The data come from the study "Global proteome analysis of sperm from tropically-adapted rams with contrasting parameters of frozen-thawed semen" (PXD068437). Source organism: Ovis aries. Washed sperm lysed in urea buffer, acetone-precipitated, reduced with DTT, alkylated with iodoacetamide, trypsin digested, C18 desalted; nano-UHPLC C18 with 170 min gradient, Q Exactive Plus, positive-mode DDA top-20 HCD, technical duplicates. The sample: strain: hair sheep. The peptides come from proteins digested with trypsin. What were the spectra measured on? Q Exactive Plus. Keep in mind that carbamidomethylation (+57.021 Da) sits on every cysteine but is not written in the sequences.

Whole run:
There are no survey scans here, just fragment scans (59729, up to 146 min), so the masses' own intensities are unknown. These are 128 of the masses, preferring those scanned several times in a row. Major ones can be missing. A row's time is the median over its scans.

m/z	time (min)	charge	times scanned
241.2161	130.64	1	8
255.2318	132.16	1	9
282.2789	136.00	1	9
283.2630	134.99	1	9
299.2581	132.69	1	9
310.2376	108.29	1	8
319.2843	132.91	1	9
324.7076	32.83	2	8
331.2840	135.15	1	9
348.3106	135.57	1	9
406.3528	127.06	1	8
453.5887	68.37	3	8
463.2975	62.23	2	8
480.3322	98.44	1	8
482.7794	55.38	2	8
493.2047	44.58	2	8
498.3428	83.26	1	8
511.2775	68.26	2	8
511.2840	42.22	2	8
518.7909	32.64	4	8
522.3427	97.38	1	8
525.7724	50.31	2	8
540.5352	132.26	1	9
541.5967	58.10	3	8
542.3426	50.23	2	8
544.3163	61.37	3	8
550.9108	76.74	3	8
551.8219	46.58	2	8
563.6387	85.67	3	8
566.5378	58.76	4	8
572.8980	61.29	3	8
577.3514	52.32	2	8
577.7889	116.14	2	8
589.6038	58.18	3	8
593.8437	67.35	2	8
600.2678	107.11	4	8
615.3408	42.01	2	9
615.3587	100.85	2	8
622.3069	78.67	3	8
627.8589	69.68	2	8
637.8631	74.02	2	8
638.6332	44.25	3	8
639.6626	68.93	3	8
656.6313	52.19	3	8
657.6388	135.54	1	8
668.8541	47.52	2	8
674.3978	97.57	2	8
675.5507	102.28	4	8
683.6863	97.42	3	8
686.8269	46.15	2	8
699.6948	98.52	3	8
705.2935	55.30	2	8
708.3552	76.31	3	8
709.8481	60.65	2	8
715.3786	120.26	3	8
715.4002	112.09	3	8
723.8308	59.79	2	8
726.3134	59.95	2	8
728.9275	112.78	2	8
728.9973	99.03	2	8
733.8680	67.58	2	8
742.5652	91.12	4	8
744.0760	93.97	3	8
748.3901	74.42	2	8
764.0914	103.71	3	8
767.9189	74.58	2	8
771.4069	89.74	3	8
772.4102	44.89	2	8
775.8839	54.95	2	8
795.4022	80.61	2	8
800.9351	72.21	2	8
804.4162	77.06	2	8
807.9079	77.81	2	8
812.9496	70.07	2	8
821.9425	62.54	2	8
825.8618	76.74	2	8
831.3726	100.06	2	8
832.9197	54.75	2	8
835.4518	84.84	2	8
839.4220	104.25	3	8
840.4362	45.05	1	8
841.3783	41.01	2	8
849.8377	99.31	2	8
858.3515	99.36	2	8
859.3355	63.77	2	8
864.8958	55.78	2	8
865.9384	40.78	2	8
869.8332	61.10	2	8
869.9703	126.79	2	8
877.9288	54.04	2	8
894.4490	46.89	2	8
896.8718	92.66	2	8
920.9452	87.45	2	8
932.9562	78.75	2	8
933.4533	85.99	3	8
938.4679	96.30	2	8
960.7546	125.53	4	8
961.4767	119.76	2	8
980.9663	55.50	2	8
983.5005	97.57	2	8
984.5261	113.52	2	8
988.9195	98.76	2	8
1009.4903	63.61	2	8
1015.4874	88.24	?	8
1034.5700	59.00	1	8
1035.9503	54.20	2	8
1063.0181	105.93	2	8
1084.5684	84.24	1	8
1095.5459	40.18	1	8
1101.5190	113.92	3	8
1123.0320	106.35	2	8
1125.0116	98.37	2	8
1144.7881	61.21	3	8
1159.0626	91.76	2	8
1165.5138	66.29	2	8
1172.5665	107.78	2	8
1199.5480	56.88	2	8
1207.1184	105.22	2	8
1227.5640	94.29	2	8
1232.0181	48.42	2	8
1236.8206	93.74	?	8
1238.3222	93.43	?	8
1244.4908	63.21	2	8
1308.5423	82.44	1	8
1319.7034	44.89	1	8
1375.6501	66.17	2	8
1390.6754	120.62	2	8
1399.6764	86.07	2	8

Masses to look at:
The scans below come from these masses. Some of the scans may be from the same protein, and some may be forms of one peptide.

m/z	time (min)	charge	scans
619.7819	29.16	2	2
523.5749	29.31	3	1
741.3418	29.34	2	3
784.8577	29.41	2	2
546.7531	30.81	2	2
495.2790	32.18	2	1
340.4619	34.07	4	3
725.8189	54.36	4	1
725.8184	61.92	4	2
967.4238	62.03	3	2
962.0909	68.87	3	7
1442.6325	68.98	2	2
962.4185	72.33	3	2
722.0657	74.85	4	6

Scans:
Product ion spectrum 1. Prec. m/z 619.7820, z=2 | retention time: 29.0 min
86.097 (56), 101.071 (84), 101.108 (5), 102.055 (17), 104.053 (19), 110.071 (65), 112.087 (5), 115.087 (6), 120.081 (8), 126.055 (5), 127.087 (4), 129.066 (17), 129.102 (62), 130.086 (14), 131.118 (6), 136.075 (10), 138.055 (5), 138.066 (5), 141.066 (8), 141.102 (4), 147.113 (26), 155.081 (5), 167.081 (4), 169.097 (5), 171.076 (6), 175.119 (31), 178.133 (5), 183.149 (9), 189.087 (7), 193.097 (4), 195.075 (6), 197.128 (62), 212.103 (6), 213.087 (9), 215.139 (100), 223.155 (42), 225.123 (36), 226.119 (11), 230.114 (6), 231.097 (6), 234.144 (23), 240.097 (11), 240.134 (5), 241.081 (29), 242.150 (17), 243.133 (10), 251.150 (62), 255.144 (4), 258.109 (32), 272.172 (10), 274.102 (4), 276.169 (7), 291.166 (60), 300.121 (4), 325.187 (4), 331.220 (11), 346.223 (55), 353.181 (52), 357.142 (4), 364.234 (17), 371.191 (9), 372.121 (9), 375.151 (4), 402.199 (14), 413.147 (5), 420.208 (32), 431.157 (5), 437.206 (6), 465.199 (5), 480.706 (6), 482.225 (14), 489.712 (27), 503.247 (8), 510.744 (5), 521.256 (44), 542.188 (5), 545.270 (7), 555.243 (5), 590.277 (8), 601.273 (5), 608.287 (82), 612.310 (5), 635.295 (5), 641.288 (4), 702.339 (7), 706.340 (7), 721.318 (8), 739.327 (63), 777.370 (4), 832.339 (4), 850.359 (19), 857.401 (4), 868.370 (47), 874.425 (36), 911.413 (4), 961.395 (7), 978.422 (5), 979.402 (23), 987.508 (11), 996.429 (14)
Matches:
1) ELQEMSTEGSK (confidence 0.99)
Assigned peaks: y1 147.11 | y2 234.14 | y3 291.17 | y4 420.21 | y5 521.26 | y6 608.29 | y7 739.33 | y8 868.37 | y9 996.43 | b2 243.13 | b3 371.19 | y1-H2O 129.10 | y1-NH3 130.09 | y4-H2O 402.20 | y5-H2O 503.25 | y6-H2O 590.28 | y7-H2O 721.32 | y8-H2O 850.36 | y9-H2O 978.42 | y9-NH3 979.40 | y9-H2O^2+ 489.71 | b2-H2O 225.12 | b3-H2O 353.18 | b4-H2O 482.23 | a1 102.06 | a2 215.14 | int. ST-H2O 171.08 | int. ST 189.09 | int. TE-H2O 213.09 | int. QE-CO 230.11 | int. TE 231.10 | int. QE-H2O 240.10 | int. LQ 242.15 | int. QE 258.11 | int. EGS 274.10 | int. STEG 375.15 | imm L/I 86.10 | imm Q 101.07 | imm K 101.11 | imm M 104.05
Probably co-isolated: HLIPAANTGESK/2 at m/z 619.33, with b2 251.15 | b3 364.23 | y6 635.30 | y7 706.34 | y8 777.37 | y9 874.43 | y10 987.51

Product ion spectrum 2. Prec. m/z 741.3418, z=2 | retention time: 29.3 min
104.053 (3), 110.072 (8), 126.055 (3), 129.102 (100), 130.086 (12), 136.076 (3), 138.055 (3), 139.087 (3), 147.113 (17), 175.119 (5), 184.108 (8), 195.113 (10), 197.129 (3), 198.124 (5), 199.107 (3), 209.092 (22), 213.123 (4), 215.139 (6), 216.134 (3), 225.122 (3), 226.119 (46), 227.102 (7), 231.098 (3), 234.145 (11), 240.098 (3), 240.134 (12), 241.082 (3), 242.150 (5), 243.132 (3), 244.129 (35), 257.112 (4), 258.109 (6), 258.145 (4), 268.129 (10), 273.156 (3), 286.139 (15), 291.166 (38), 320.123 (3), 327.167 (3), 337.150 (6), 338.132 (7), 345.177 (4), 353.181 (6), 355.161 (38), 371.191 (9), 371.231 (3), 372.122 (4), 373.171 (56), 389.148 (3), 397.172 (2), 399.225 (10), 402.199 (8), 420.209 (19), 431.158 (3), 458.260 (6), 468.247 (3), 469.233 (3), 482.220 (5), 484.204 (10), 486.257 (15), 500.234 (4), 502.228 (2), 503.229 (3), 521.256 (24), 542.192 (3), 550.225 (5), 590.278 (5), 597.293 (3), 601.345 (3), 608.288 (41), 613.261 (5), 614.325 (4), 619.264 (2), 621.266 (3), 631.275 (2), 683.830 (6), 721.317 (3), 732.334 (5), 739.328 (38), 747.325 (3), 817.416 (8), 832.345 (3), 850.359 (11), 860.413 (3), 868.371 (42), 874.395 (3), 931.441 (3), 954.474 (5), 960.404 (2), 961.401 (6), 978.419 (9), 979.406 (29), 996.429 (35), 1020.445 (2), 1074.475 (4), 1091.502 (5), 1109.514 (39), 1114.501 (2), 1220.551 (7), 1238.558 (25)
Compared with scan 1, this peptide measures about 243.12 Da heavier. The peaks in common include that scan's y2, y3, y4, y5, y6, y7, y8 and y9. Moved by the same mass: scan 1's b2 to 486.26 (b4 here).
Matches:
1) DKELQEMSTEGSK (confidence 0.99)
Assigned peaks: y1 147.11 | y2 234.15 | y3 291.17 | y4 420.21 | y5 521.26 | y6 608.29 | y7 739.33 | y8 868.37 | y9 996.43 | y10 1109.51 | y11 1238.56 | y12^2+ 683.83 | b2 244.13 | b3 373.17 | b4 486.26 | b7 874.40 | y1-H2O 129.10 | y1-NH3 130.09 | y3-H2O 273.16 | y4-H2O 402.20 | y6-H2O 590.28 | y7-H2O 721.32 | y8-H2O 850.36 | y9-H2O 978.42 | y9-NH3 979.41 | y10-H2O 1091.50 | y11-H2O 1220.55 | b2-H2O 226.12 | b2-NH3 227.10 | b3-H2O 355.16 | b4-H2O 468.25 | b4-NH3 469.23 | b5-NH3 597.29 | a2 216.13 | a3 345.18 | a4 458.26 | precursor-H2O^2+ 732.33 | int. EL-CO 215.14 | int. EL-H2O 225.12 | int. TE 231.10 | int. QE-H2O 240.10 | int. KE-H2O 240.13 | int. LQ 242.15 | int. EL 243.13 | int. QE 258.11 | int. KE 258.15 | int. ELQ-H2O 353.18 | int. ELQ 371.19 | int. KEL 371.23 | int. QEM 389.15 | int. ELQE 500.23 | imm M 104.05

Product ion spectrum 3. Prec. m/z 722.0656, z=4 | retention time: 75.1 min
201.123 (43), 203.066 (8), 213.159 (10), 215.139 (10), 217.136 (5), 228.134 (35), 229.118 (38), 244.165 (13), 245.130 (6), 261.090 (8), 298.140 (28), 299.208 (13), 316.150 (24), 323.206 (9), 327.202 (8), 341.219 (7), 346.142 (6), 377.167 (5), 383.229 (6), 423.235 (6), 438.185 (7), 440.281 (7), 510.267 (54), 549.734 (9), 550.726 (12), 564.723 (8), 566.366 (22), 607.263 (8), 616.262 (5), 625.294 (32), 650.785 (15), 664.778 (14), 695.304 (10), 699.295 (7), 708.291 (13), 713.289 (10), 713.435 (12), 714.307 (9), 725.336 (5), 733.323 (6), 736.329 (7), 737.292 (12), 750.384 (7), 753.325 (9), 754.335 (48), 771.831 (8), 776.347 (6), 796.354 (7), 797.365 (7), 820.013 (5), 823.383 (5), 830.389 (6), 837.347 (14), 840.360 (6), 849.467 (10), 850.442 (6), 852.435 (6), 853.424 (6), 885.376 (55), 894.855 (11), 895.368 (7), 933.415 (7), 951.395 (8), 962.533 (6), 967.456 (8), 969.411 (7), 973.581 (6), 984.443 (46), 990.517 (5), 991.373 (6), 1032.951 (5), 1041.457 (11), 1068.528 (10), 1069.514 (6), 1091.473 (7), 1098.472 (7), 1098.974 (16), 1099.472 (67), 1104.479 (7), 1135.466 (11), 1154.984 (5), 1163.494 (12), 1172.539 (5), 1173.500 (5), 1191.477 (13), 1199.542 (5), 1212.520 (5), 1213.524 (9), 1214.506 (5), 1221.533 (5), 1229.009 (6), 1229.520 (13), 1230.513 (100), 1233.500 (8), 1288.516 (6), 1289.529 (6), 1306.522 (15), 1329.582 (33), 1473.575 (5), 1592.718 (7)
Matches:
1) IDSLMEN(deam)DREQSHVMDVMEDSFTR (confidence 0.90)
Assigned peaks: y3 423.24 | y4 510.27 | y5 625.29 | y6 754.34 | y7 885.38 | y8 984.44 | y9 1099.47 | y10 1230.51 | y11 1329.58 | y17^2+ 1041.46 | y18^2+ 1098.97 | y19^2+ 1163.49 | y20^2+ 1229.01 | b2 229.12 | b3 316.15 | b16^2+ 951.40 | y6-H2O 736.33 | y19-NH3^2+ 1154.98 | b3-H2O 298.14 | a2 201.12 | int. DS 203.07 | int. LM-CO 217.14 | int. LM 245.13 | int. ME 261.09 | int. VMD 346.14 | y20^2+ isotope 1229.52

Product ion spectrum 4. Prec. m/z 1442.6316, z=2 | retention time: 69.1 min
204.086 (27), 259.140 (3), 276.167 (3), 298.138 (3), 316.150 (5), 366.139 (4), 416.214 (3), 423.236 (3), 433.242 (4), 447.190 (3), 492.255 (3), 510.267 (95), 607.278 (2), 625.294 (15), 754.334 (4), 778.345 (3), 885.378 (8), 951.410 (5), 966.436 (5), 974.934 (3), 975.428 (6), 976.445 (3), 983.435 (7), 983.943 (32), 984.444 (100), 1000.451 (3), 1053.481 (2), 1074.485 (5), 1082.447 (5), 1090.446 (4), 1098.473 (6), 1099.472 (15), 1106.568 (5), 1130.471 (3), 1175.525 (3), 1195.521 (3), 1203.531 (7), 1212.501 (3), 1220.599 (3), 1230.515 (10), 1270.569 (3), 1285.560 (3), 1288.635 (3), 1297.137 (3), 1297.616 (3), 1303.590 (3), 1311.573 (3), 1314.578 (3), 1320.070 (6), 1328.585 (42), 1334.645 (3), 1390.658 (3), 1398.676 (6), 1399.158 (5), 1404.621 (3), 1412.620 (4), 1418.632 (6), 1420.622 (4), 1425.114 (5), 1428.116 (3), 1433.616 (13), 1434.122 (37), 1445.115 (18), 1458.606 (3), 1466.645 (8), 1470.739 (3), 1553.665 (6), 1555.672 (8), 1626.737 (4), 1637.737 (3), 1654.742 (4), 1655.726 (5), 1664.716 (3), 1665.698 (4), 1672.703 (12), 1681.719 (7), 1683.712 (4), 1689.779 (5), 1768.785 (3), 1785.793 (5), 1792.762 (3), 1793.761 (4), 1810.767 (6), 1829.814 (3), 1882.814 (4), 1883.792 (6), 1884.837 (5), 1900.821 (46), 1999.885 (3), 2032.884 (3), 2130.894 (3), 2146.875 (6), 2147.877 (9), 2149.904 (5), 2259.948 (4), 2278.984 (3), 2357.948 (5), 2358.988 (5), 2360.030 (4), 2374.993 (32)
Against scan 3, the neutral mass is about 0.98 Da lighter. Recurring here: that scan's y3, y4, y5, y6, y7, y8, y9 and y10. Moved by the same mass, divided by the ion's charge: that scan's y18^2+ to 1098.47.
Matches:
1) IDSLMENDREQSHVMDVMEDSFTR (confidence 0.99)
Assigned peaks: y2 276.17 | y3 423.24 | y4 510.27 | y5 625.29 | y6 754.33 | y7 885.38 | y8 984.44 | y9 1099.47 | y10 1230.52 | y12 1466.65 | y13 1553.67 | y14 1681.72 | y15 1810.77 | y16^2+ 983.94 | y18^2+ 1098.47 | y22^2+ 1328.59 | b3 316.15 | b9 1074.49 | b10 1203.53 | b12 1418.63 | b13 1555.67 | b13^2+ 778.35 | b14 1654.74 | b15 1785.79 | b16 1900.82 | b17 1999.89 | b17^2+ 1000.45 | b18 2130.89 | b19 2259.95 | b19^2+ 1130.47 | b20 2374.99 | y2-NH3 259.14 | y4-H2O 492.26 | y5-H2O 607.28 | y8-H2O 966.44 | y9-NH3 1082.45 | y10-H2O 1212.50 | y11-H2O 1311.57 | y14-NH3 1664.72 | y15-H2O 1792.76 | y15-NH3 1793.76 | y16-H2O^2+ 974.93 | y16-NH3^2+ 975.43 | y22-NH3^2+ 1320.07 | b3-H2O 298.14 | b11-NH3 1314.58 | b14-NH3 1637.74 | b15-NH3 1768.79 | b16-H2O 1882.81 | b16-NH3 1883.79 | b20-NH3 2357.95 | precursor-H2O^2+ 1433.62 | precursor-NH3^2+ 1434.12 | int. DSLM 447.19

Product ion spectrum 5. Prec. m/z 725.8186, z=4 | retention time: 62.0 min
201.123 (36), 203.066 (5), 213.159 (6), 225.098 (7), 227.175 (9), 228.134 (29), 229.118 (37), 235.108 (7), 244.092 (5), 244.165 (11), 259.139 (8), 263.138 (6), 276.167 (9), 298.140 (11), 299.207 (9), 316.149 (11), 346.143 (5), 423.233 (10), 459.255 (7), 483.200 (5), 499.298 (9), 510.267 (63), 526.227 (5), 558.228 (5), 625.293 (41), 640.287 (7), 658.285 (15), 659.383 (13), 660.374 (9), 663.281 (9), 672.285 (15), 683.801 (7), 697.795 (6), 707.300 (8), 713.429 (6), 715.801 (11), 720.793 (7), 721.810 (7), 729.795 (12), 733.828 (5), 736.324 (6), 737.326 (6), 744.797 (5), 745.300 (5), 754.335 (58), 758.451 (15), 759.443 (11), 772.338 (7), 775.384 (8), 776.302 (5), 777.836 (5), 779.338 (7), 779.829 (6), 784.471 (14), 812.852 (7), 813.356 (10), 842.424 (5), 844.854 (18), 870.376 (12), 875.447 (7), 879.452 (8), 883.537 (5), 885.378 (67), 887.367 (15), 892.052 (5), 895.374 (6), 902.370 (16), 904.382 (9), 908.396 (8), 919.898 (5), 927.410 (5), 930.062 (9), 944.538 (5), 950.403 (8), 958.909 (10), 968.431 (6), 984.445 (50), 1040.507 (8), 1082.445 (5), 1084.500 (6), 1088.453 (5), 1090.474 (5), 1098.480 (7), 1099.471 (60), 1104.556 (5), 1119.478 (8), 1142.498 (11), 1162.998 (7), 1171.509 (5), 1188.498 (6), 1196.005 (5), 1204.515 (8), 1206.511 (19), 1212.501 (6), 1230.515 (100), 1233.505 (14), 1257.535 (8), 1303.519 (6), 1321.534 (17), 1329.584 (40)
Relative to scan 4, the neutral mass is about 16.00 Da heavier. The peaks in common include that scan's y4, y5, y6, y7, y8, y9, y10 and y18^2+. Moved by the same mass: that scan's b9 to 1090.47.
Matches:
1) IDSLM(ox)ENDREQSHVMDVMEDSFTR (confidence 0.99)
Assigned peaks: y2 276.17 | y3 423.23 | y4 510.27 | y5 625.29 | y6 754.34 | y7 885.38 | y8 984.45 | y9 1099.47 | y10 1230.52 | y11 1329.58 | y12^2+ 733.83 | y18^2+ 1098.48 | y19^2+ 1163.00 | b2 229.12 | b3 316.15 | b9 1090.47 | b16^2+ 958.91 | b20^2+ 1196.01 | y2-NH3 259.14 | y6-H2O 736.32 | y9-NH3 1082.45 | y10-H2O 1212.50 | b3-H2O 298.14 | b13-NH3^2+ 777.84 | b16-NH3^2+ 950.40 | a2 201.12 | int. DS 203.07 | int. SH 225.10 | int. SF 235.11 | int. EN 244.09 | int. VMD 346.14 | int. HVMD 483.20

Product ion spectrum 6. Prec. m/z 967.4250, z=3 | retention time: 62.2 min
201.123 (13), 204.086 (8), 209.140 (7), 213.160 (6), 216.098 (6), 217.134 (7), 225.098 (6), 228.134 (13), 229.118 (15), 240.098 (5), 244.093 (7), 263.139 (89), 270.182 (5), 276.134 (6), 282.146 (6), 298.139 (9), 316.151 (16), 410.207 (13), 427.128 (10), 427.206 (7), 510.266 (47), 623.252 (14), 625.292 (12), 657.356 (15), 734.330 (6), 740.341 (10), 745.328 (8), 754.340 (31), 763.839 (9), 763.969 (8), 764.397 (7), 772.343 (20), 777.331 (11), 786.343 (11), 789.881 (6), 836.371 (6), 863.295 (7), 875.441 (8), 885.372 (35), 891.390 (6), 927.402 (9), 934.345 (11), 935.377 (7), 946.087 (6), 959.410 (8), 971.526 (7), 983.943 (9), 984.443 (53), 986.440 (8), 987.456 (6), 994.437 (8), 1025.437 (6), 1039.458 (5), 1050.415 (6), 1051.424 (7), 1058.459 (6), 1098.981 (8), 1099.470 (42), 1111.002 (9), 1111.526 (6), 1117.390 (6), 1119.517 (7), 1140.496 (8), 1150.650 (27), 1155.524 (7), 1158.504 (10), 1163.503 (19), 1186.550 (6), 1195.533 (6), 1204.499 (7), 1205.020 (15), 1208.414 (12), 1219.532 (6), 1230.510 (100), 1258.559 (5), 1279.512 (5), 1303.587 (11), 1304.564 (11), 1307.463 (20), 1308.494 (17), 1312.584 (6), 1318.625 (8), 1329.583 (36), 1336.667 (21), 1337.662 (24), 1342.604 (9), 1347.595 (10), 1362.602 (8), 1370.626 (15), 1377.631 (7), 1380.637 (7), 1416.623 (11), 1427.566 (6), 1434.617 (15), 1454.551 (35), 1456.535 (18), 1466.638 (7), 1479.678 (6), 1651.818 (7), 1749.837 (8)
The same neutral mass as scan 5, at another charge and at about the same time. The peaks in common include scan 5's y4, y5, y6, y7, y8, y9, y10 and y11.
Matches:
1) IDSLM(ox)ENDREQSHVMDVMEDSFTR (confidence 0.99)
Assigned peaks: y4 510.27 | y5 625.29 | y6 754.34 | y7 885.37 | y8 984.44 | y9 1099.47 | y10 1230.51 | y11 1329.58 | y12 1466.64 | y13^2+ 777.33 | y16^2+ 983.94 | b2 229.12 | b3 316.15 | b10 1219.53 | b11 1347.60 | b12 1434.62 | b13^2+ 786.34 | b3-H2O 298.14 | b10-CH4SO 1155.52 | b12-H2O 1416.62 | a2 201.12 | precursor-CH4SO^3+ 946.09

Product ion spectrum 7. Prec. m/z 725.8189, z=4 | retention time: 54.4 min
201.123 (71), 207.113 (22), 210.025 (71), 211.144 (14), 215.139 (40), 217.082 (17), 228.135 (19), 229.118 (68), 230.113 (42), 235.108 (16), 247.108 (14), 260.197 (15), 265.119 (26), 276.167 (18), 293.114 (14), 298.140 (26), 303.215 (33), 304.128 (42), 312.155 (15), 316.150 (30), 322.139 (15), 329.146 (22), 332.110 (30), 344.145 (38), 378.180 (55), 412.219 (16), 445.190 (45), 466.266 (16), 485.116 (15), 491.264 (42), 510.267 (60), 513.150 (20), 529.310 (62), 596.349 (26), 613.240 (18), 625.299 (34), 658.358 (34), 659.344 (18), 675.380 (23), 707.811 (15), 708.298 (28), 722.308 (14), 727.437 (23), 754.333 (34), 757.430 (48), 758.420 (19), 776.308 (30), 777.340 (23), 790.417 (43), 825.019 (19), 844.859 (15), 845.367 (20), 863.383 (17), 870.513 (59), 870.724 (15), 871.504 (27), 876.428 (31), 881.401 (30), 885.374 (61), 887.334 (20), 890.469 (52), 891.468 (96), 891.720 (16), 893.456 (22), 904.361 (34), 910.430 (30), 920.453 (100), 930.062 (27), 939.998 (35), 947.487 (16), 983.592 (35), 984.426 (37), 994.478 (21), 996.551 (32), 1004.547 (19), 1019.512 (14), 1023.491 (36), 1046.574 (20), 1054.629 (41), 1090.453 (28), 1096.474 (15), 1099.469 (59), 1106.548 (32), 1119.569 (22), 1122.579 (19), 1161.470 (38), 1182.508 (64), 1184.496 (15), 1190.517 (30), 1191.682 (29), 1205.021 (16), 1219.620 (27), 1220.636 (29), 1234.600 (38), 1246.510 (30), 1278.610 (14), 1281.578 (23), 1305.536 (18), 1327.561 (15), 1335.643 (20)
Same precursor as scan 5, but 8 min earlier. A modification may sit on another residue here, which would move the fragments between the two sites. Shared peaks include scan 5's b2, b3, y2, y4, y5, y6, y7 and y9.
Matches:
1) IDSLMENDREQSHVM(ox)DVMEDSFTR (confidence 0.75)
2) IDSLM(ox)ENDREQSHVMDVMEDSFTR (confidence 0.15)
Assigned peaks for the leading candidate: y2 276.17 | y4 510.27 | y5 625.30 | y6 754.33 | y7 885.37 | y9 1099.47 | y10 1246.51 | b2 229.12 | b3 316.15 | y10-CH4SO 1182.51 | y11-CH4SO 1281.58 | y11-H2O 1327.56 | b3-H2O 298.14 | a2 201.12

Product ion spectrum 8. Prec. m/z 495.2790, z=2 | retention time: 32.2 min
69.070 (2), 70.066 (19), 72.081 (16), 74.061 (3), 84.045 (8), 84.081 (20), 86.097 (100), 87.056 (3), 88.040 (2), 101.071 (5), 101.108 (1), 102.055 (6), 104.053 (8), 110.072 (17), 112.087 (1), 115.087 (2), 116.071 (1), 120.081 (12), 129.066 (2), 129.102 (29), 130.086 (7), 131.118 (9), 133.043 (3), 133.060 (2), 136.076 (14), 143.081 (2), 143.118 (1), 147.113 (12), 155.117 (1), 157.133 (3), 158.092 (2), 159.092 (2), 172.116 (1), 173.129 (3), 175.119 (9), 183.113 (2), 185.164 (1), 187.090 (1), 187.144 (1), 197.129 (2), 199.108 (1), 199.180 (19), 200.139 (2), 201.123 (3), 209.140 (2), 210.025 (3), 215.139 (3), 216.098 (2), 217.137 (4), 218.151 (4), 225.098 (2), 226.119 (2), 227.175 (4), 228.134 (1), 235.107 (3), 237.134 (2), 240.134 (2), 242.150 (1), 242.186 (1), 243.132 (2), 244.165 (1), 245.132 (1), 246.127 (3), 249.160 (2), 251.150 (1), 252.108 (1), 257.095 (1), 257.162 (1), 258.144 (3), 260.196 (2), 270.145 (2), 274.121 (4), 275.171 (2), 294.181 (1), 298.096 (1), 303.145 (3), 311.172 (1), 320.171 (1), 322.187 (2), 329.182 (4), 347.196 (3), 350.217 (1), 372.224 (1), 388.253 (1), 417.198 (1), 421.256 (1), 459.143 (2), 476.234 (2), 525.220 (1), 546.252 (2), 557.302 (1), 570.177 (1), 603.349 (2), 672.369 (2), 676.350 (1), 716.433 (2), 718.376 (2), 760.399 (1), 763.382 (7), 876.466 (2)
Matches:
1) LLSSLEEAK (confidence 0.95)
Assigned peaks: y1 147.11 | y2 218.15 | y3 347.20 | y4 476.23 | y6 676.35 | y7 763.38 | y8 876.47 | b2 227.18 | y1-H2O 129.10 | y1-NH3 130.09 | y2-H2O 200.14 | y2-NH3 201.12 | y3-H2O 329.18 | a2 199.18 | int. SSLE 417.20 | imm E-H2O 84.05 | imm K-NH3 84.08 | imm L/I 86.10 | imm K 101.11 | imm E 102.06

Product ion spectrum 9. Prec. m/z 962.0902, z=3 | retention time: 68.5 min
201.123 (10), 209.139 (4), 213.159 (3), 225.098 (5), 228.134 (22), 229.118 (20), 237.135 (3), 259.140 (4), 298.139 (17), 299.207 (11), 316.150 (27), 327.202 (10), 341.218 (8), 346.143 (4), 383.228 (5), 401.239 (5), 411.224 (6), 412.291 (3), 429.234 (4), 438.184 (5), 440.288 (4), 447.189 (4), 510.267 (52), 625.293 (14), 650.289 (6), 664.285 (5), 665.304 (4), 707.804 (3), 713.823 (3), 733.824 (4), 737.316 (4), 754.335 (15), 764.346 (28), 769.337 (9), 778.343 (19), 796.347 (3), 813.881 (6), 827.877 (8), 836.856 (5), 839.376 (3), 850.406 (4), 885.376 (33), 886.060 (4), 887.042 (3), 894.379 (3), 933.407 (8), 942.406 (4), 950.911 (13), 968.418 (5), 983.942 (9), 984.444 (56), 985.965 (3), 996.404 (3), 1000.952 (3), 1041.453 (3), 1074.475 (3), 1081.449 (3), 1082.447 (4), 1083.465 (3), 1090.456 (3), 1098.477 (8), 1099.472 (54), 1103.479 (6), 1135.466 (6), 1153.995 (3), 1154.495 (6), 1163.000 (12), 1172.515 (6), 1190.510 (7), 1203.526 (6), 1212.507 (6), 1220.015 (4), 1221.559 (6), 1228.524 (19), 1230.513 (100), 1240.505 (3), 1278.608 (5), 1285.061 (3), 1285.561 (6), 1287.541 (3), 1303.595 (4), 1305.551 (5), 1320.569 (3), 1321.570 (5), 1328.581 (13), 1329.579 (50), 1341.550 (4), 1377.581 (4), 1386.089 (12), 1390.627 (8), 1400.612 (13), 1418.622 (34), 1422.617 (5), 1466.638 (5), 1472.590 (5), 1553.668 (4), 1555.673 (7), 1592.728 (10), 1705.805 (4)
The same neutral mass as scan 4, in a different charge state. The peaks in common include that scan's y8, y9, y10, y12, y13, y16^2+, y18^2+ and y22^2+.
Matches:
1) IDSLMENDREQSHVMDVMEDSFTR (confidence 0.99)
Assigned peaks: y4 510.27 | y5 625.29 | y6 754.34 | y7 885.38 | y8 984.44 | y9 1099.47 | y10 1230.51 | y11 1329.58 | y12 1466.64 | y12^2+ 733.82 | y13 1553.67 | y16^2+ 983.94 | y17^2+ 1041.45 | y18^2+ 1098.48 | y19^2+ 1163.00 | y20^2+ 1228.52 | y21^2+ 1285.06 | y22^2+ 1328.58 | y23^2+ 1386.09 | b2 229.12 | b3 316.15 | b4 429.23 | b10 1203.53 | b12 1418.62 | b13 1555.67 | b13^2+ 778.34 | b14^2+ 827.88 | b16^2+ 950.91 | y2-NH3 259.14 | y6-NH3 737.32 | y9-NH3 1082.45 | y10-H2O 1212.51 | y19-H2O^2+ 1154.00 | y20-NH3^2+ 1220.02 | y23-NH3^2+ 1377.58 | b3-H2O 298.14 | b4-H2O 411.22 | b12-H2O 1400.61 | b13-H2O^2+ 769.34 | b16-NH3^2+ 942.41 | a2 201.12 | a4 401.24 | a12 1390.63 | int. HV-CO 209.14 | int. SH 225.10 | int. HV 237.14 | int. VMD 346.14 | int. DSLM 447.19 | y19-H2O^2+ isotope 1154.50 | y21^2+ isotope 1285.56
Probably co-isolated: VGAVIVEQDGAHLGLTSVSDHMNLCMK/3 at m/z 961.14, with b3 228.13 | b4 327.20 | y3 438.18 | b5 440.29 | y6 796.35 | y7 933.41 | y9 1135.47 | y11 1321.57 | y12 1422.62 | y14 1592.73 | y15 1705.81

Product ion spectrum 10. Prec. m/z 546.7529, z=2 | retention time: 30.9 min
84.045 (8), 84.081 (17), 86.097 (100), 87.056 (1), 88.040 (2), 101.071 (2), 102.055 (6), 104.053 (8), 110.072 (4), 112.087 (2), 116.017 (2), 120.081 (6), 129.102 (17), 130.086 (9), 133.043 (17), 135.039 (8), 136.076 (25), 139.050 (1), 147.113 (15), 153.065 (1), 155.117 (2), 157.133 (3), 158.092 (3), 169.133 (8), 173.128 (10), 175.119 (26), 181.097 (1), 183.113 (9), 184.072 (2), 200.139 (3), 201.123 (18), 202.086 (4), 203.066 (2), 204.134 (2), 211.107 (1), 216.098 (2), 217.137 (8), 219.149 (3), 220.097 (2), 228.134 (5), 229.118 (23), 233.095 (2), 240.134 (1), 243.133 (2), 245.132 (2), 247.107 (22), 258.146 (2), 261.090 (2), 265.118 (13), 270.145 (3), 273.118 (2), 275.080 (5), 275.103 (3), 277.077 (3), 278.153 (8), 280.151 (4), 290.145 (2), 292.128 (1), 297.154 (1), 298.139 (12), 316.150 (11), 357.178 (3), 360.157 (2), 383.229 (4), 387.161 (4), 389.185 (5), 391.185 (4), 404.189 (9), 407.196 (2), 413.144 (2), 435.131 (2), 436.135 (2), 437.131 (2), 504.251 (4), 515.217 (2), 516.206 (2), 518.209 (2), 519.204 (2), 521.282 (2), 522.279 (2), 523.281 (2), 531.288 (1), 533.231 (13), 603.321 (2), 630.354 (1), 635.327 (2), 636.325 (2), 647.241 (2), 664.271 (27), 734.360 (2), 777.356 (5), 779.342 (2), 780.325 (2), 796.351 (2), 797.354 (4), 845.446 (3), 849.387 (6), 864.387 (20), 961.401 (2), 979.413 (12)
Against scan 9, the neutral mass is about 1791.76 Da lighter. Shared peaks include scan 9's b2 and b3. Moved by the same mass, divided by the ion's charge: that scan's y21^2+ to 389.19 (y6^2+ here).
Matches:
1) IDSLMENDR (confidence 0.99)
Assigned peaks: y1 175.12 | y2 290.15 | y3 404.19 | y4 533.23 | y5 664.27 | y6 777.36 | y6^2+ 389.19 | y7 864.39 | y8 979.41 | b2 229.12 | b3 316.15 | y1-NH3 158.09 | y2-NH3 273.12 | y3-NH3 387.16 | y4-H2O 515.22 | y4-NH3 516.21 | y5-NH3 647.24 | y8-H2O 961.40 | b2-H2O 211.11 | b3-H2O 298.14 | a2 201.12 | int. DS 203.07 | int. LM-CO 217.14 | int. ME-CO 233.10 | int. LM 245.13 | int. ME 261.09 | imm E-H2O 84.05 | imm L/I 86.10 | imm N 87.06 | imm D 88.04 | imm E 102.06 | imm M 104.05 | imm R-NH3 112.09

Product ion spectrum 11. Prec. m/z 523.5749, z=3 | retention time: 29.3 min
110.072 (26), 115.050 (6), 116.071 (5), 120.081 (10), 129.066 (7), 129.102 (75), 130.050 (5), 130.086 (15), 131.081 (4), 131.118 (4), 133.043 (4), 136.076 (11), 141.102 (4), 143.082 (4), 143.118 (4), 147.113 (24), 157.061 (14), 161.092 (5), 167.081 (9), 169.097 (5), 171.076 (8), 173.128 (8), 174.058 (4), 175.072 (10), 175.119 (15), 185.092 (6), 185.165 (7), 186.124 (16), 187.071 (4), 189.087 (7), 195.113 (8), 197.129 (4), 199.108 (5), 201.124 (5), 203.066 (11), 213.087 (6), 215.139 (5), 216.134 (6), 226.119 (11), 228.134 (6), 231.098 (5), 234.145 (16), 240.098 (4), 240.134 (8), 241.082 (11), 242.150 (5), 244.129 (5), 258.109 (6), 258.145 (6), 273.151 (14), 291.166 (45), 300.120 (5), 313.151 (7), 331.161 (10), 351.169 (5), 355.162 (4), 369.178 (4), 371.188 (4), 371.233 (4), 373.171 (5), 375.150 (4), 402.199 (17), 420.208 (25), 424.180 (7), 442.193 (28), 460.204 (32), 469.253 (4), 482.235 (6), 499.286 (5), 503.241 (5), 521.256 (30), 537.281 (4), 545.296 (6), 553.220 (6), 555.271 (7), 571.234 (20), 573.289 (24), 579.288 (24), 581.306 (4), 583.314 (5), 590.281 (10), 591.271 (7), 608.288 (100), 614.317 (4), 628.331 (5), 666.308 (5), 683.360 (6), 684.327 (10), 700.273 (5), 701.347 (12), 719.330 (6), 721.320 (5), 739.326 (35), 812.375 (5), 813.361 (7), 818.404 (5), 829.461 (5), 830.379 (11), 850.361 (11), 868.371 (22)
Relative to scan 2, the neutral mass is about 87.03 Da heavier. The peaks in common include scan 2's y1, y2, y3, y4, y5, y6, y7 and y8. Shifted by that mass: that scan's b2 to 331.16 (b3 here), b3 to 460.20 (b4 here), b4 to 573.29 (b5 here).
Matches:
1) SDKELQEMSTEGSK (confidence 0.99)
Assigned peaks: y1 147.11 | y2 234.15 | y3 291.17 | y4 420.21 | y5 521.26 | y6 608.29 | y7 739.33 | y8 868.37 | b2 203.07 | b3 331.16 | b4 460.20 | b5 573.29 | b6 701.35 | y1-H2O 129.10 | y1-NH3 130.09 | y2-H2O 216.13 | y4-H2O 402.20 | y5-H2O 503.24 | y6-H2O 590.28 | y7-H2O 721.32 | y8-H2O 850.36 | b3-H2O 313.15 | b4-H2O 442.19 | b7-H2O 812.38 | b7-NH3 813.36 | a2 175.07 | a5 545.30 | int. ST-CO 161.09 | int. ST-H2O 171.08 | int. EG 187.07 | int. ST 189.09 | int. TE-H2O 213.09 | int. TE 231.10 | int. QE-H2O 240.10 | int. KE-H2O 240.13 | int. LQ 242.15 | int. DK 244.13 | int. QE 258.11 | int. KE 258.15 | int. DKE-H2O 355.16 | int. DKE 373.17 | int. STEG 375.15 | int. KELQ 499.29

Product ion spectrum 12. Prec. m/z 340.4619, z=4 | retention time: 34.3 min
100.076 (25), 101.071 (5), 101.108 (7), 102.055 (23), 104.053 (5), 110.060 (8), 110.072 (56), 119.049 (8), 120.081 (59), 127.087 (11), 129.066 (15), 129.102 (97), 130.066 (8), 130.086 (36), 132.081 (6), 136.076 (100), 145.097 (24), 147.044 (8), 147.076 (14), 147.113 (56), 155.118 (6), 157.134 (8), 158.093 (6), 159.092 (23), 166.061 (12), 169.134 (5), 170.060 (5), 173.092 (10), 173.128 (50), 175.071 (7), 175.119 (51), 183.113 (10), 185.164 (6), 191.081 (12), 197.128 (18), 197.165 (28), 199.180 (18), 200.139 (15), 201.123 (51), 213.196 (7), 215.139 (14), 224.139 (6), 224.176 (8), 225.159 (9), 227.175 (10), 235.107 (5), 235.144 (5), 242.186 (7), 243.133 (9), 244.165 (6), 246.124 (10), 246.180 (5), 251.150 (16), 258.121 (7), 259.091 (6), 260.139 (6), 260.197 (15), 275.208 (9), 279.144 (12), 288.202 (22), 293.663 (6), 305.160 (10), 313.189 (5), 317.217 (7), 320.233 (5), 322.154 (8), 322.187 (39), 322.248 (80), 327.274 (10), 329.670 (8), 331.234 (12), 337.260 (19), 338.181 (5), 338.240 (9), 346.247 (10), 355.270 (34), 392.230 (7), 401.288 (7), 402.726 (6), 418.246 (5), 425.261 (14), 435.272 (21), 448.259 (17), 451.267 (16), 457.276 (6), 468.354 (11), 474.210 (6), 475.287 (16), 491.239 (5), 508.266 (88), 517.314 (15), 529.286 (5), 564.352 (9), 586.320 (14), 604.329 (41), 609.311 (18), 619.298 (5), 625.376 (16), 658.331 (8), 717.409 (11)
Matches:
1) KLLLSSLEEAKK (confidence 0.99)
Assigned peaks: y1 147.11 | y2 275.21 | y3 346.25 | y4 475.29 | y5 604.33 | y6 717.41 | y7^2+ 402.73 | b2 242.19 | b3 355.27 | b4 468.35 | y1-H2O 129.10 | y1-NH3 130.09 | y4-H2O 457.28 | y5-H2O 586.32 | y5-H2O^2+ 293.66 | b2-H2O 224.18 | b2-NH3 225.16 | b3-H2O 337.26 | b3-NH3 338.24 | b3-H2O^2+ 169.13 | a1 101.11 | a3 327.27 | imm E 102.06

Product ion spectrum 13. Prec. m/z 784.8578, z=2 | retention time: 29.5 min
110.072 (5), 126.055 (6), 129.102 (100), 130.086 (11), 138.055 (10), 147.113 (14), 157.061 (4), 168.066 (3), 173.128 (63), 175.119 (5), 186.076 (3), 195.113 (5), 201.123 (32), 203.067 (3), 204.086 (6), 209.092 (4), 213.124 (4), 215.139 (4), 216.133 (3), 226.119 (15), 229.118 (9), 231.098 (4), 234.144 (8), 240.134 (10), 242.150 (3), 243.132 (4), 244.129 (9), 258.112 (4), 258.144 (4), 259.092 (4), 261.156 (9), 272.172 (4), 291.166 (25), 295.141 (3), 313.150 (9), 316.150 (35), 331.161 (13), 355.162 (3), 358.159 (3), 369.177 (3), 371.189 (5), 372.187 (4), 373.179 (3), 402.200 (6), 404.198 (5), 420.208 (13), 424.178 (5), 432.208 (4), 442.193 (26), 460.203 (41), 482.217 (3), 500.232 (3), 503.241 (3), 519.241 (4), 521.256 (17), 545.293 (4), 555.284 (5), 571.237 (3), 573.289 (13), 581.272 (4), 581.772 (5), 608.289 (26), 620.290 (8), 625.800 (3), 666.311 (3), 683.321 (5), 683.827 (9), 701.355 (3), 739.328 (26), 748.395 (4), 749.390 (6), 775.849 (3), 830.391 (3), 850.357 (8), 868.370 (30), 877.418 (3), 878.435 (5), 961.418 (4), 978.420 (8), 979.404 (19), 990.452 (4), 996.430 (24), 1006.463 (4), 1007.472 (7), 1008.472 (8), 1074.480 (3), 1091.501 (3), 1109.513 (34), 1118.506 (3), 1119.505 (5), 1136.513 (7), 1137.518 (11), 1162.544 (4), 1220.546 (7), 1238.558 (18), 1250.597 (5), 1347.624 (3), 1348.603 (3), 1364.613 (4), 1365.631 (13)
Same neutral mass as scan 11, in a different charge state and at about the same time. Recurring here: scan 11's y1, y2, y3, y4, y5, y6, y7 and y8.
Matches:
1) SDKELQEMSTEGSK (confidence 0.99)
Assigned peaks: y1 147.11 | y2 234.14 | y3 291.17 | y4 420.21 | y5 521.26 | y6 608.29 | y7 739.33 | y8 868.37 | y9 996.43 | y10 1109.51 | y11 1238.56 | y12^2+ 683.83 | b2 203.07 | b3 331.16 | b4 460.20 | b5 573.29 | b7 830.39 | y1-H2O 129.10 | y1-NH3 130.09 | y2-H2O 216.13 | y4-H2O 402.20 | y5-H2O 503.24 | y8-H2O 850.36 | y9-H2O 978.42 | y9-NH3 979.40 | y10-H2O 1091.50 | y11-H2O 1220.55 | b3-H2O 313.15 | b4-H2O 442.19 | a4 432.21 | a5 545.29 | precursor-H2O^2+ 775.85 | int. EL-CO 215.14 | int. TE 231.10 | int. KE-H2O 240.13 | int. LQ 242.15 | int. EL 243.13 | int. DK 244.13 | int. KE 258.14 | int. ELQ 371.19 | int. ELQE 500.23

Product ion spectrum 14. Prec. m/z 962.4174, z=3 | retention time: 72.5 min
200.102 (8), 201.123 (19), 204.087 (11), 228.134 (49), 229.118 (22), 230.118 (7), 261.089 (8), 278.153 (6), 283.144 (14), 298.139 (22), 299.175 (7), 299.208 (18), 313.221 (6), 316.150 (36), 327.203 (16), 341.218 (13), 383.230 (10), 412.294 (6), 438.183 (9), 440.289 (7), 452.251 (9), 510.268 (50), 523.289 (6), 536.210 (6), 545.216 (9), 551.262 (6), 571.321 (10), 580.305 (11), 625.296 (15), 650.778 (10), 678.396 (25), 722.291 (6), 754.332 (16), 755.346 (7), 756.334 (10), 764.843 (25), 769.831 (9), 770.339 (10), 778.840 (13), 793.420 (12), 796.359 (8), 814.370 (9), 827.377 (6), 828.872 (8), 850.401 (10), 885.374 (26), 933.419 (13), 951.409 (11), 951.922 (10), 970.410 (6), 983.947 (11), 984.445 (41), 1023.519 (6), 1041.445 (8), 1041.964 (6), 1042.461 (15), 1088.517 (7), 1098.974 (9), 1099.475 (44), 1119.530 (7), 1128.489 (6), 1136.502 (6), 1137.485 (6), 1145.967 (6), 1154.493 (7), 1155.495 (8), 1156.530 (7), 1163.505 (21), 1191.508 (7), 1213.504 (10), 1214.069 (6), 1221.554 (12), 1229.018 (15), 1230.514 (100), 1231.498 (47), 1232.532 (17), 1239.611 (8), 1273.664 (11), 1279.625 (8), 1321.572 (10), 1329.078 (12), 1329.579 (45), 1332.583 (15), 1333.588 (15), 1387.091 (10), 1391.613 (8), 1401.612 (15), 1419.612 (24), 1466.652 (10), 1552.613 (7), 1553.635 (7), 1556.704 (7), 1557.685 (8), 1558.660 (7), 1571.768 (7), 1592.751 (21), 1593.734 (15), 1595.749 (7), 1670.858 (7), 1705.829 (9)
The same neutral mass as scan 3, at another charge, but 3 min earlier. The peaks in common include that scan's y8, y9, y10, y11, y17^2+, y18^2+, y19^2+ and y20^2+.
Matches:
1) IDSLMEN(deam)DREQSHVMDVMEDSFTR (confidence 0.95)
Assigned peaks: y4 510.27 | y5 625.30 | y6 754.33 | y7 885.37 | y8 984.45 | y9 1099.48 | y10 1230.51 | y11 1329.58 | y12 1466.65 | y16^2+ 983.95 | y17^2+ 1041.45 | y18^2+ 1098.97 | y19^2+ 1163.51 | y20^2+ 1229.02 | y22^2+ 1329.08 | b2 229.12 | b3 316.15 | b11 1332.58 | b12 1419.61 | b13^2+ 778.84 | b16^2+ 951.41 | y10-NH3 1213.50 | y19-H2O^2+ 1154.49 | b3-H2O 298.14 | b12-H2O 1401.61 | b13-H2O^2+ 769.83 | a2 201.12 | a12 1391.61 | b13-H2O^2+ isotope 770.34 | b11 isotope 1333.59

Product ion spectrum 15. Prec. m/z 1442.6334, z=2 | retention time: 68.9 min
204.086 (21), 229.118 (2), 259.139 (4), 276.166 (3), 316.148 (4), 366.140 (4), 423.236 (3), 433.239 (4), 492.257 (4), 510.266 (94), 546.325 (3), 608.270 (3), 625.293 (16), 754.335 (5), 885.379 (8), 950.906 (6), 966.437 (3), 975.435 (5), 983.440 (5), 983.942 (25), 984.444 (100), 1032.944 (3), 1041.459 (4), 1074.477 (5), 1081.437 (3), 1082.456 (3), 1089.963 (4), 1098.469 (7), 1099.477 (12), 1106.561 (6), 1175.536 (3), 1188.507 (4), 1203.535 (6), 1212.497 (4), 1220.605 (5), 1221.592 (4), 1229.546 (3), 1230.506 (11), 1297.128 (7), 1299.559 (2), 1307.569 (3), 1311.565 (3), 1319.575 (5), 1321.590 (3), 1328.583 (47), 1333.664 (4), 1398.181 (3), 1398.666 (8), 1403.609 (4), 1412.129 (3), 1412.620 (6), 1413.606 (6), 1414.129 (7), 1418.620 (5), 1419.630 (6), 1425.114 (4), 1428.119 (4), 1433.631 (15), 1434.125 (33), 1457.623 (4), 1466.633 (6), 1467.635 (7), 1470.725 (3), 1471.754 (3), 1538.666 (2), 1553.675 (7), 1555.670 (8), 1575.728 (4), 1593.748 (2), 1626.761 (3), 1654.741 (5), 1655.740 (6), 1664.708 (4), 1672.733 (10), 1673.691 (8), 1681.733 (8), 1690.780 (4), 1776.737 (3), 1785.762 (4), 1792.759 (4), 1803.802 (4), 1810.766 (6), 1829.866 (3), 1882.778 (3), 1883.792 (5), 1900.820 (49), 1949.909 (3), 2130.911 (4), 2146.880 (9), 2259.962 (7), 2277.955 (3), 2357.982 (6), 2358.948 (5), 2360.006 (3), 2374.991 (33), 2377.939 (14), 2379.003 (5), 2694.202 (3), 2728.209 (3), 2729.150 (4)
Same neutral mass as scan 9, at another charge and at about the same time. Shared peaks include that scan's y9, y10, y12, y13, y16^2+, y17^2+, y18^2+ and y22^2+.
Matches:
1) IDSLMENDREQSHVMDVMEDSFTR (confidence 0.99)
Assigned peaks: y2 276.17 | y3 423.24 | y4 510.27 | y5 625.29 | y6 754.34 | y7 885.38 | y8 984.44 | y9 1099.48 | y10 1230.51 | y12 1466.63 | y13 1553.68 | y14 1681.73 | y15 1810.77 | y16^2+ 983.94 | y17^2+ 1041.46 | y18^2+ 1098.47 | y22^2+ 1328.58 | b2 229.12 | b3 316.15 | b9 1074.48 | b10 1203.54 | b12 1418.62 | b13 1555.67 | b14 1654.74 | b15 1785.76 | b16 1900.82 | b16^2+ 950.91 | b18 2130.91 | b19 2259.96 | b20 2374.99 | y2-NH3 259.14 | y4-H2O 492.26 | y5-NH3 608.27 | y8-H2O 966.44 | y9-NH3 1082.46 | y10-H2O 1212.50 | y11-H2O 1311.57 | y14-NH3 1664.71 | y15-H2O 1792.76 | y16-NH3^2+ 975.44 | y17-NH3^2+ 1032.94 | y18-NH3^2+ 1089.96 | y22-H2O^2+ 1319.58 | b13-NH3 1538.67 | b16-H2O 1882.78 | b16-NH3 1883.79 | b20-NH3 2357.98 | a10 1175.54 | a14 1626.76 | precursor-H2O^2+ 1433.63 | precursor-NH3^2+ 1434.13 | b12 isotope 1419.63 | y12 isotope 1467.64 | b14 isotope 1655.74

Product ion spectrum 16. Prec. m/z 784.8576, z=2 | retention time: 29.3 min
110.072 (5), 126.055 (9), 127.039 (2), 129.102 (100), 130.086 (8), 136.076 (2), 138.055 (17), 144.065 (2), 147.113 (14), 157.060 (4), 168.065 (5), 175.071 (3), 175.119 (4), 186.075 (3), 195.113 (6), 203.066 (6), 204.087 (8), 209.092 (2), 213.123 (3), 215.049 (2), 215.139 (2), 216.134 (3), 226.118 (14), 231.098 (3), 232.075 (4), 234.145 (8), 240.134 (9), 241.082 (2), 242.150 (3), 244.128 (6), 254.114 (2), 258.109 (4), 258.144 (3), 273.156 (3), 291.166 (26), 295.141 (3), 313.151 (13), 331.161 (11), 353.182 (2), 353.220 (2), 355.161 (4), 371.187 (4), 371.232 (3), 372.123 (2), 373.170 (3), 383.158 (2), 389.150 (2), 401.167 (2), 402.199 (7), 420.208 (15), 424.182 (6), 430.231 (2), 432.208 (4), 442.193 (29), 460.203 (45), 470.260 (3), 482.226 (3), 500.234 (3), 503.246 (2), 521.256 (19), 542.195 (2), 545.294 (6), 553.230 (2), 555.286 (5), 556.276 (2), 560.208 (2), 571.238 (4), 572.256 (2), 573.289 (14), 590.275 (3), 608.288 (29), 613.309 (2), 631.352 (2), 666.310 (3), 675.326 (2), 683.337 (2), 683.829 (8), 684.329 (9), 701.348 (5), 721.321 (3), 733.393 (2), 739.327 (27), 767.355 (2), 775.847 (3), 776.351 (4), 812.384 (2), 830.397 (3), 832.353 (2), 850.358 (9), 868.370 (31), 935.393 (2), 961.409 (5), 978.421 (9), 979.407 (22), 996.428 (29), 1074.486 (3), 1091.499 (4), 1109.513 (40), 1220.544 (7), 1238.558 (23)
The same precursor as scan 13 and at about the same time. Shared peaks include that scan's y5, y6, y7, y8, y9, y10, y11 and y12^2+.
Matches:
1) SDKELQEMSTEGSK (confidence 0.99)
Assigned peaks: y1 147.11 | y2 234.15 | y3 291.17 | y4 420.21 | y5 521.26 | y6 608.29 | y7 739.33 | y8 868.37 | y9 996.43 | y10 1109.51 | y11 1238.56 | y12^2+ 683.83 | b2 203.07 | b3 331.16 | b4 460.20 | b5 573.29 | b6 701.35 | y1-H2O 129.10 | y1-NH3 130.09 | y2-H2O 216.13 | y3-H2O 273.16 | y4-H2O 402.20 | y5-H2O 503.25 | y6-H2O 590.28 | y7-H2O 721.32 | y8-H2O 850.36 | y9-H2O 978.42 | y9-NH3 979.41 | y10-H2O 1091.50 | y11-H2O 1220.54 | b3-H2O 313.15 | b4-H2O 442.19 | b6-H2O 683.34 | b7-H2O 812.38 | a2 175.07 | a4 432.21 | a5 545.29 | precursor-H2O^2+ 775.85 | precursor-NH3^2+ 776.35 | int. TE 231.10 | int. KE-H2O 240.13 | int. LQ 242.15 | int. DK 244.13 | int. QE 258.11 | int. KE 258.14 | int. DKE-H2O 355.16 | int. DKE 373.17 | int. QEM 389.15 | int. ELQE 500.23 | y12^2+ isotope 684.33

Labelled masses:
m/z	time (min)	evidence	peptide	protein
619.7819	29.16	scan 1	ELQEMSTEGSK	Uncharacterized protein (A0AC11ESM5)
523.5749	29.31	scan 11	SDKELQEMSTEGSK	Uncharacterized protein (A0AC11ESM5)
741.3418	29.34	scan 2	DKELQEMSTEGSK	Uncharacterized protein (A0AC11ESM5)
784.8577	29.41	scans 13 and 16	SDKELQEMSTEGSK	Uncharacterized protein (A0AC11ESM5)
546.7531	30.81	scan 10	IDSLMENDR	Uncharacterized protein (A0AC11ESM5)
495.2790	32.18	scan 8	LLSSLEEAK	Uncharacterized protein (A0AC11ESM5)
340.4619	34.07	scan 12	KLLLSSLEEAKK	Uncharacterized protein (A0AC11ESM5)
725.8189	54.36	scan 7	IDSLMENDREQSHVM(ox)DVMEDSFTR (site uncertain)	Uncharacterized protein (A0AC11ESM5)
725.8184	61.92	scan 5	IDSLM(ox)ENDREQSHVMDVMEDSFTR	Uncharacterized protein (A0AC11ESM5)
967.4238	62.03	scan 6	IDSLM(ox)ENDREQSHVMDVMEDSFTR	Uncharacterized protein (A0AC11ESM5)
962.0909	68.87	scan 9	IDSLMENDREQSHVMDVMEDSFTR	Uncharacterized protein (A0AC11ESM5)
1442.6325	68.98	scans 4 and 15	IDSLMENDREQSHVMDVMEDSFTR	Uncharacterized protein (A0AC11ESM5)
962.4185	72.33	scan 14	IDSLMEN(deam)DREQSHVMDVMEDSFTR	Uncharacterized protein (A0AC11ESM5)
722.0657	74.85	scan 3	IDSLMEN(deam)DREQSHVMDVMEDSFTR	Uncharacterized protein (A0AC11ESM5)

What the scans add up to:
- Scans 1, 2, 3, 4, 5, 6, 7, 8, 9, 10, 11, 12, 13, 14, 15 and 16: 7 peptides of Uncharacterized protein (LOC101113728, A0AC11ESM5). These scans cover residues 152-165, 193-204 and 284-307 of its 570 residues.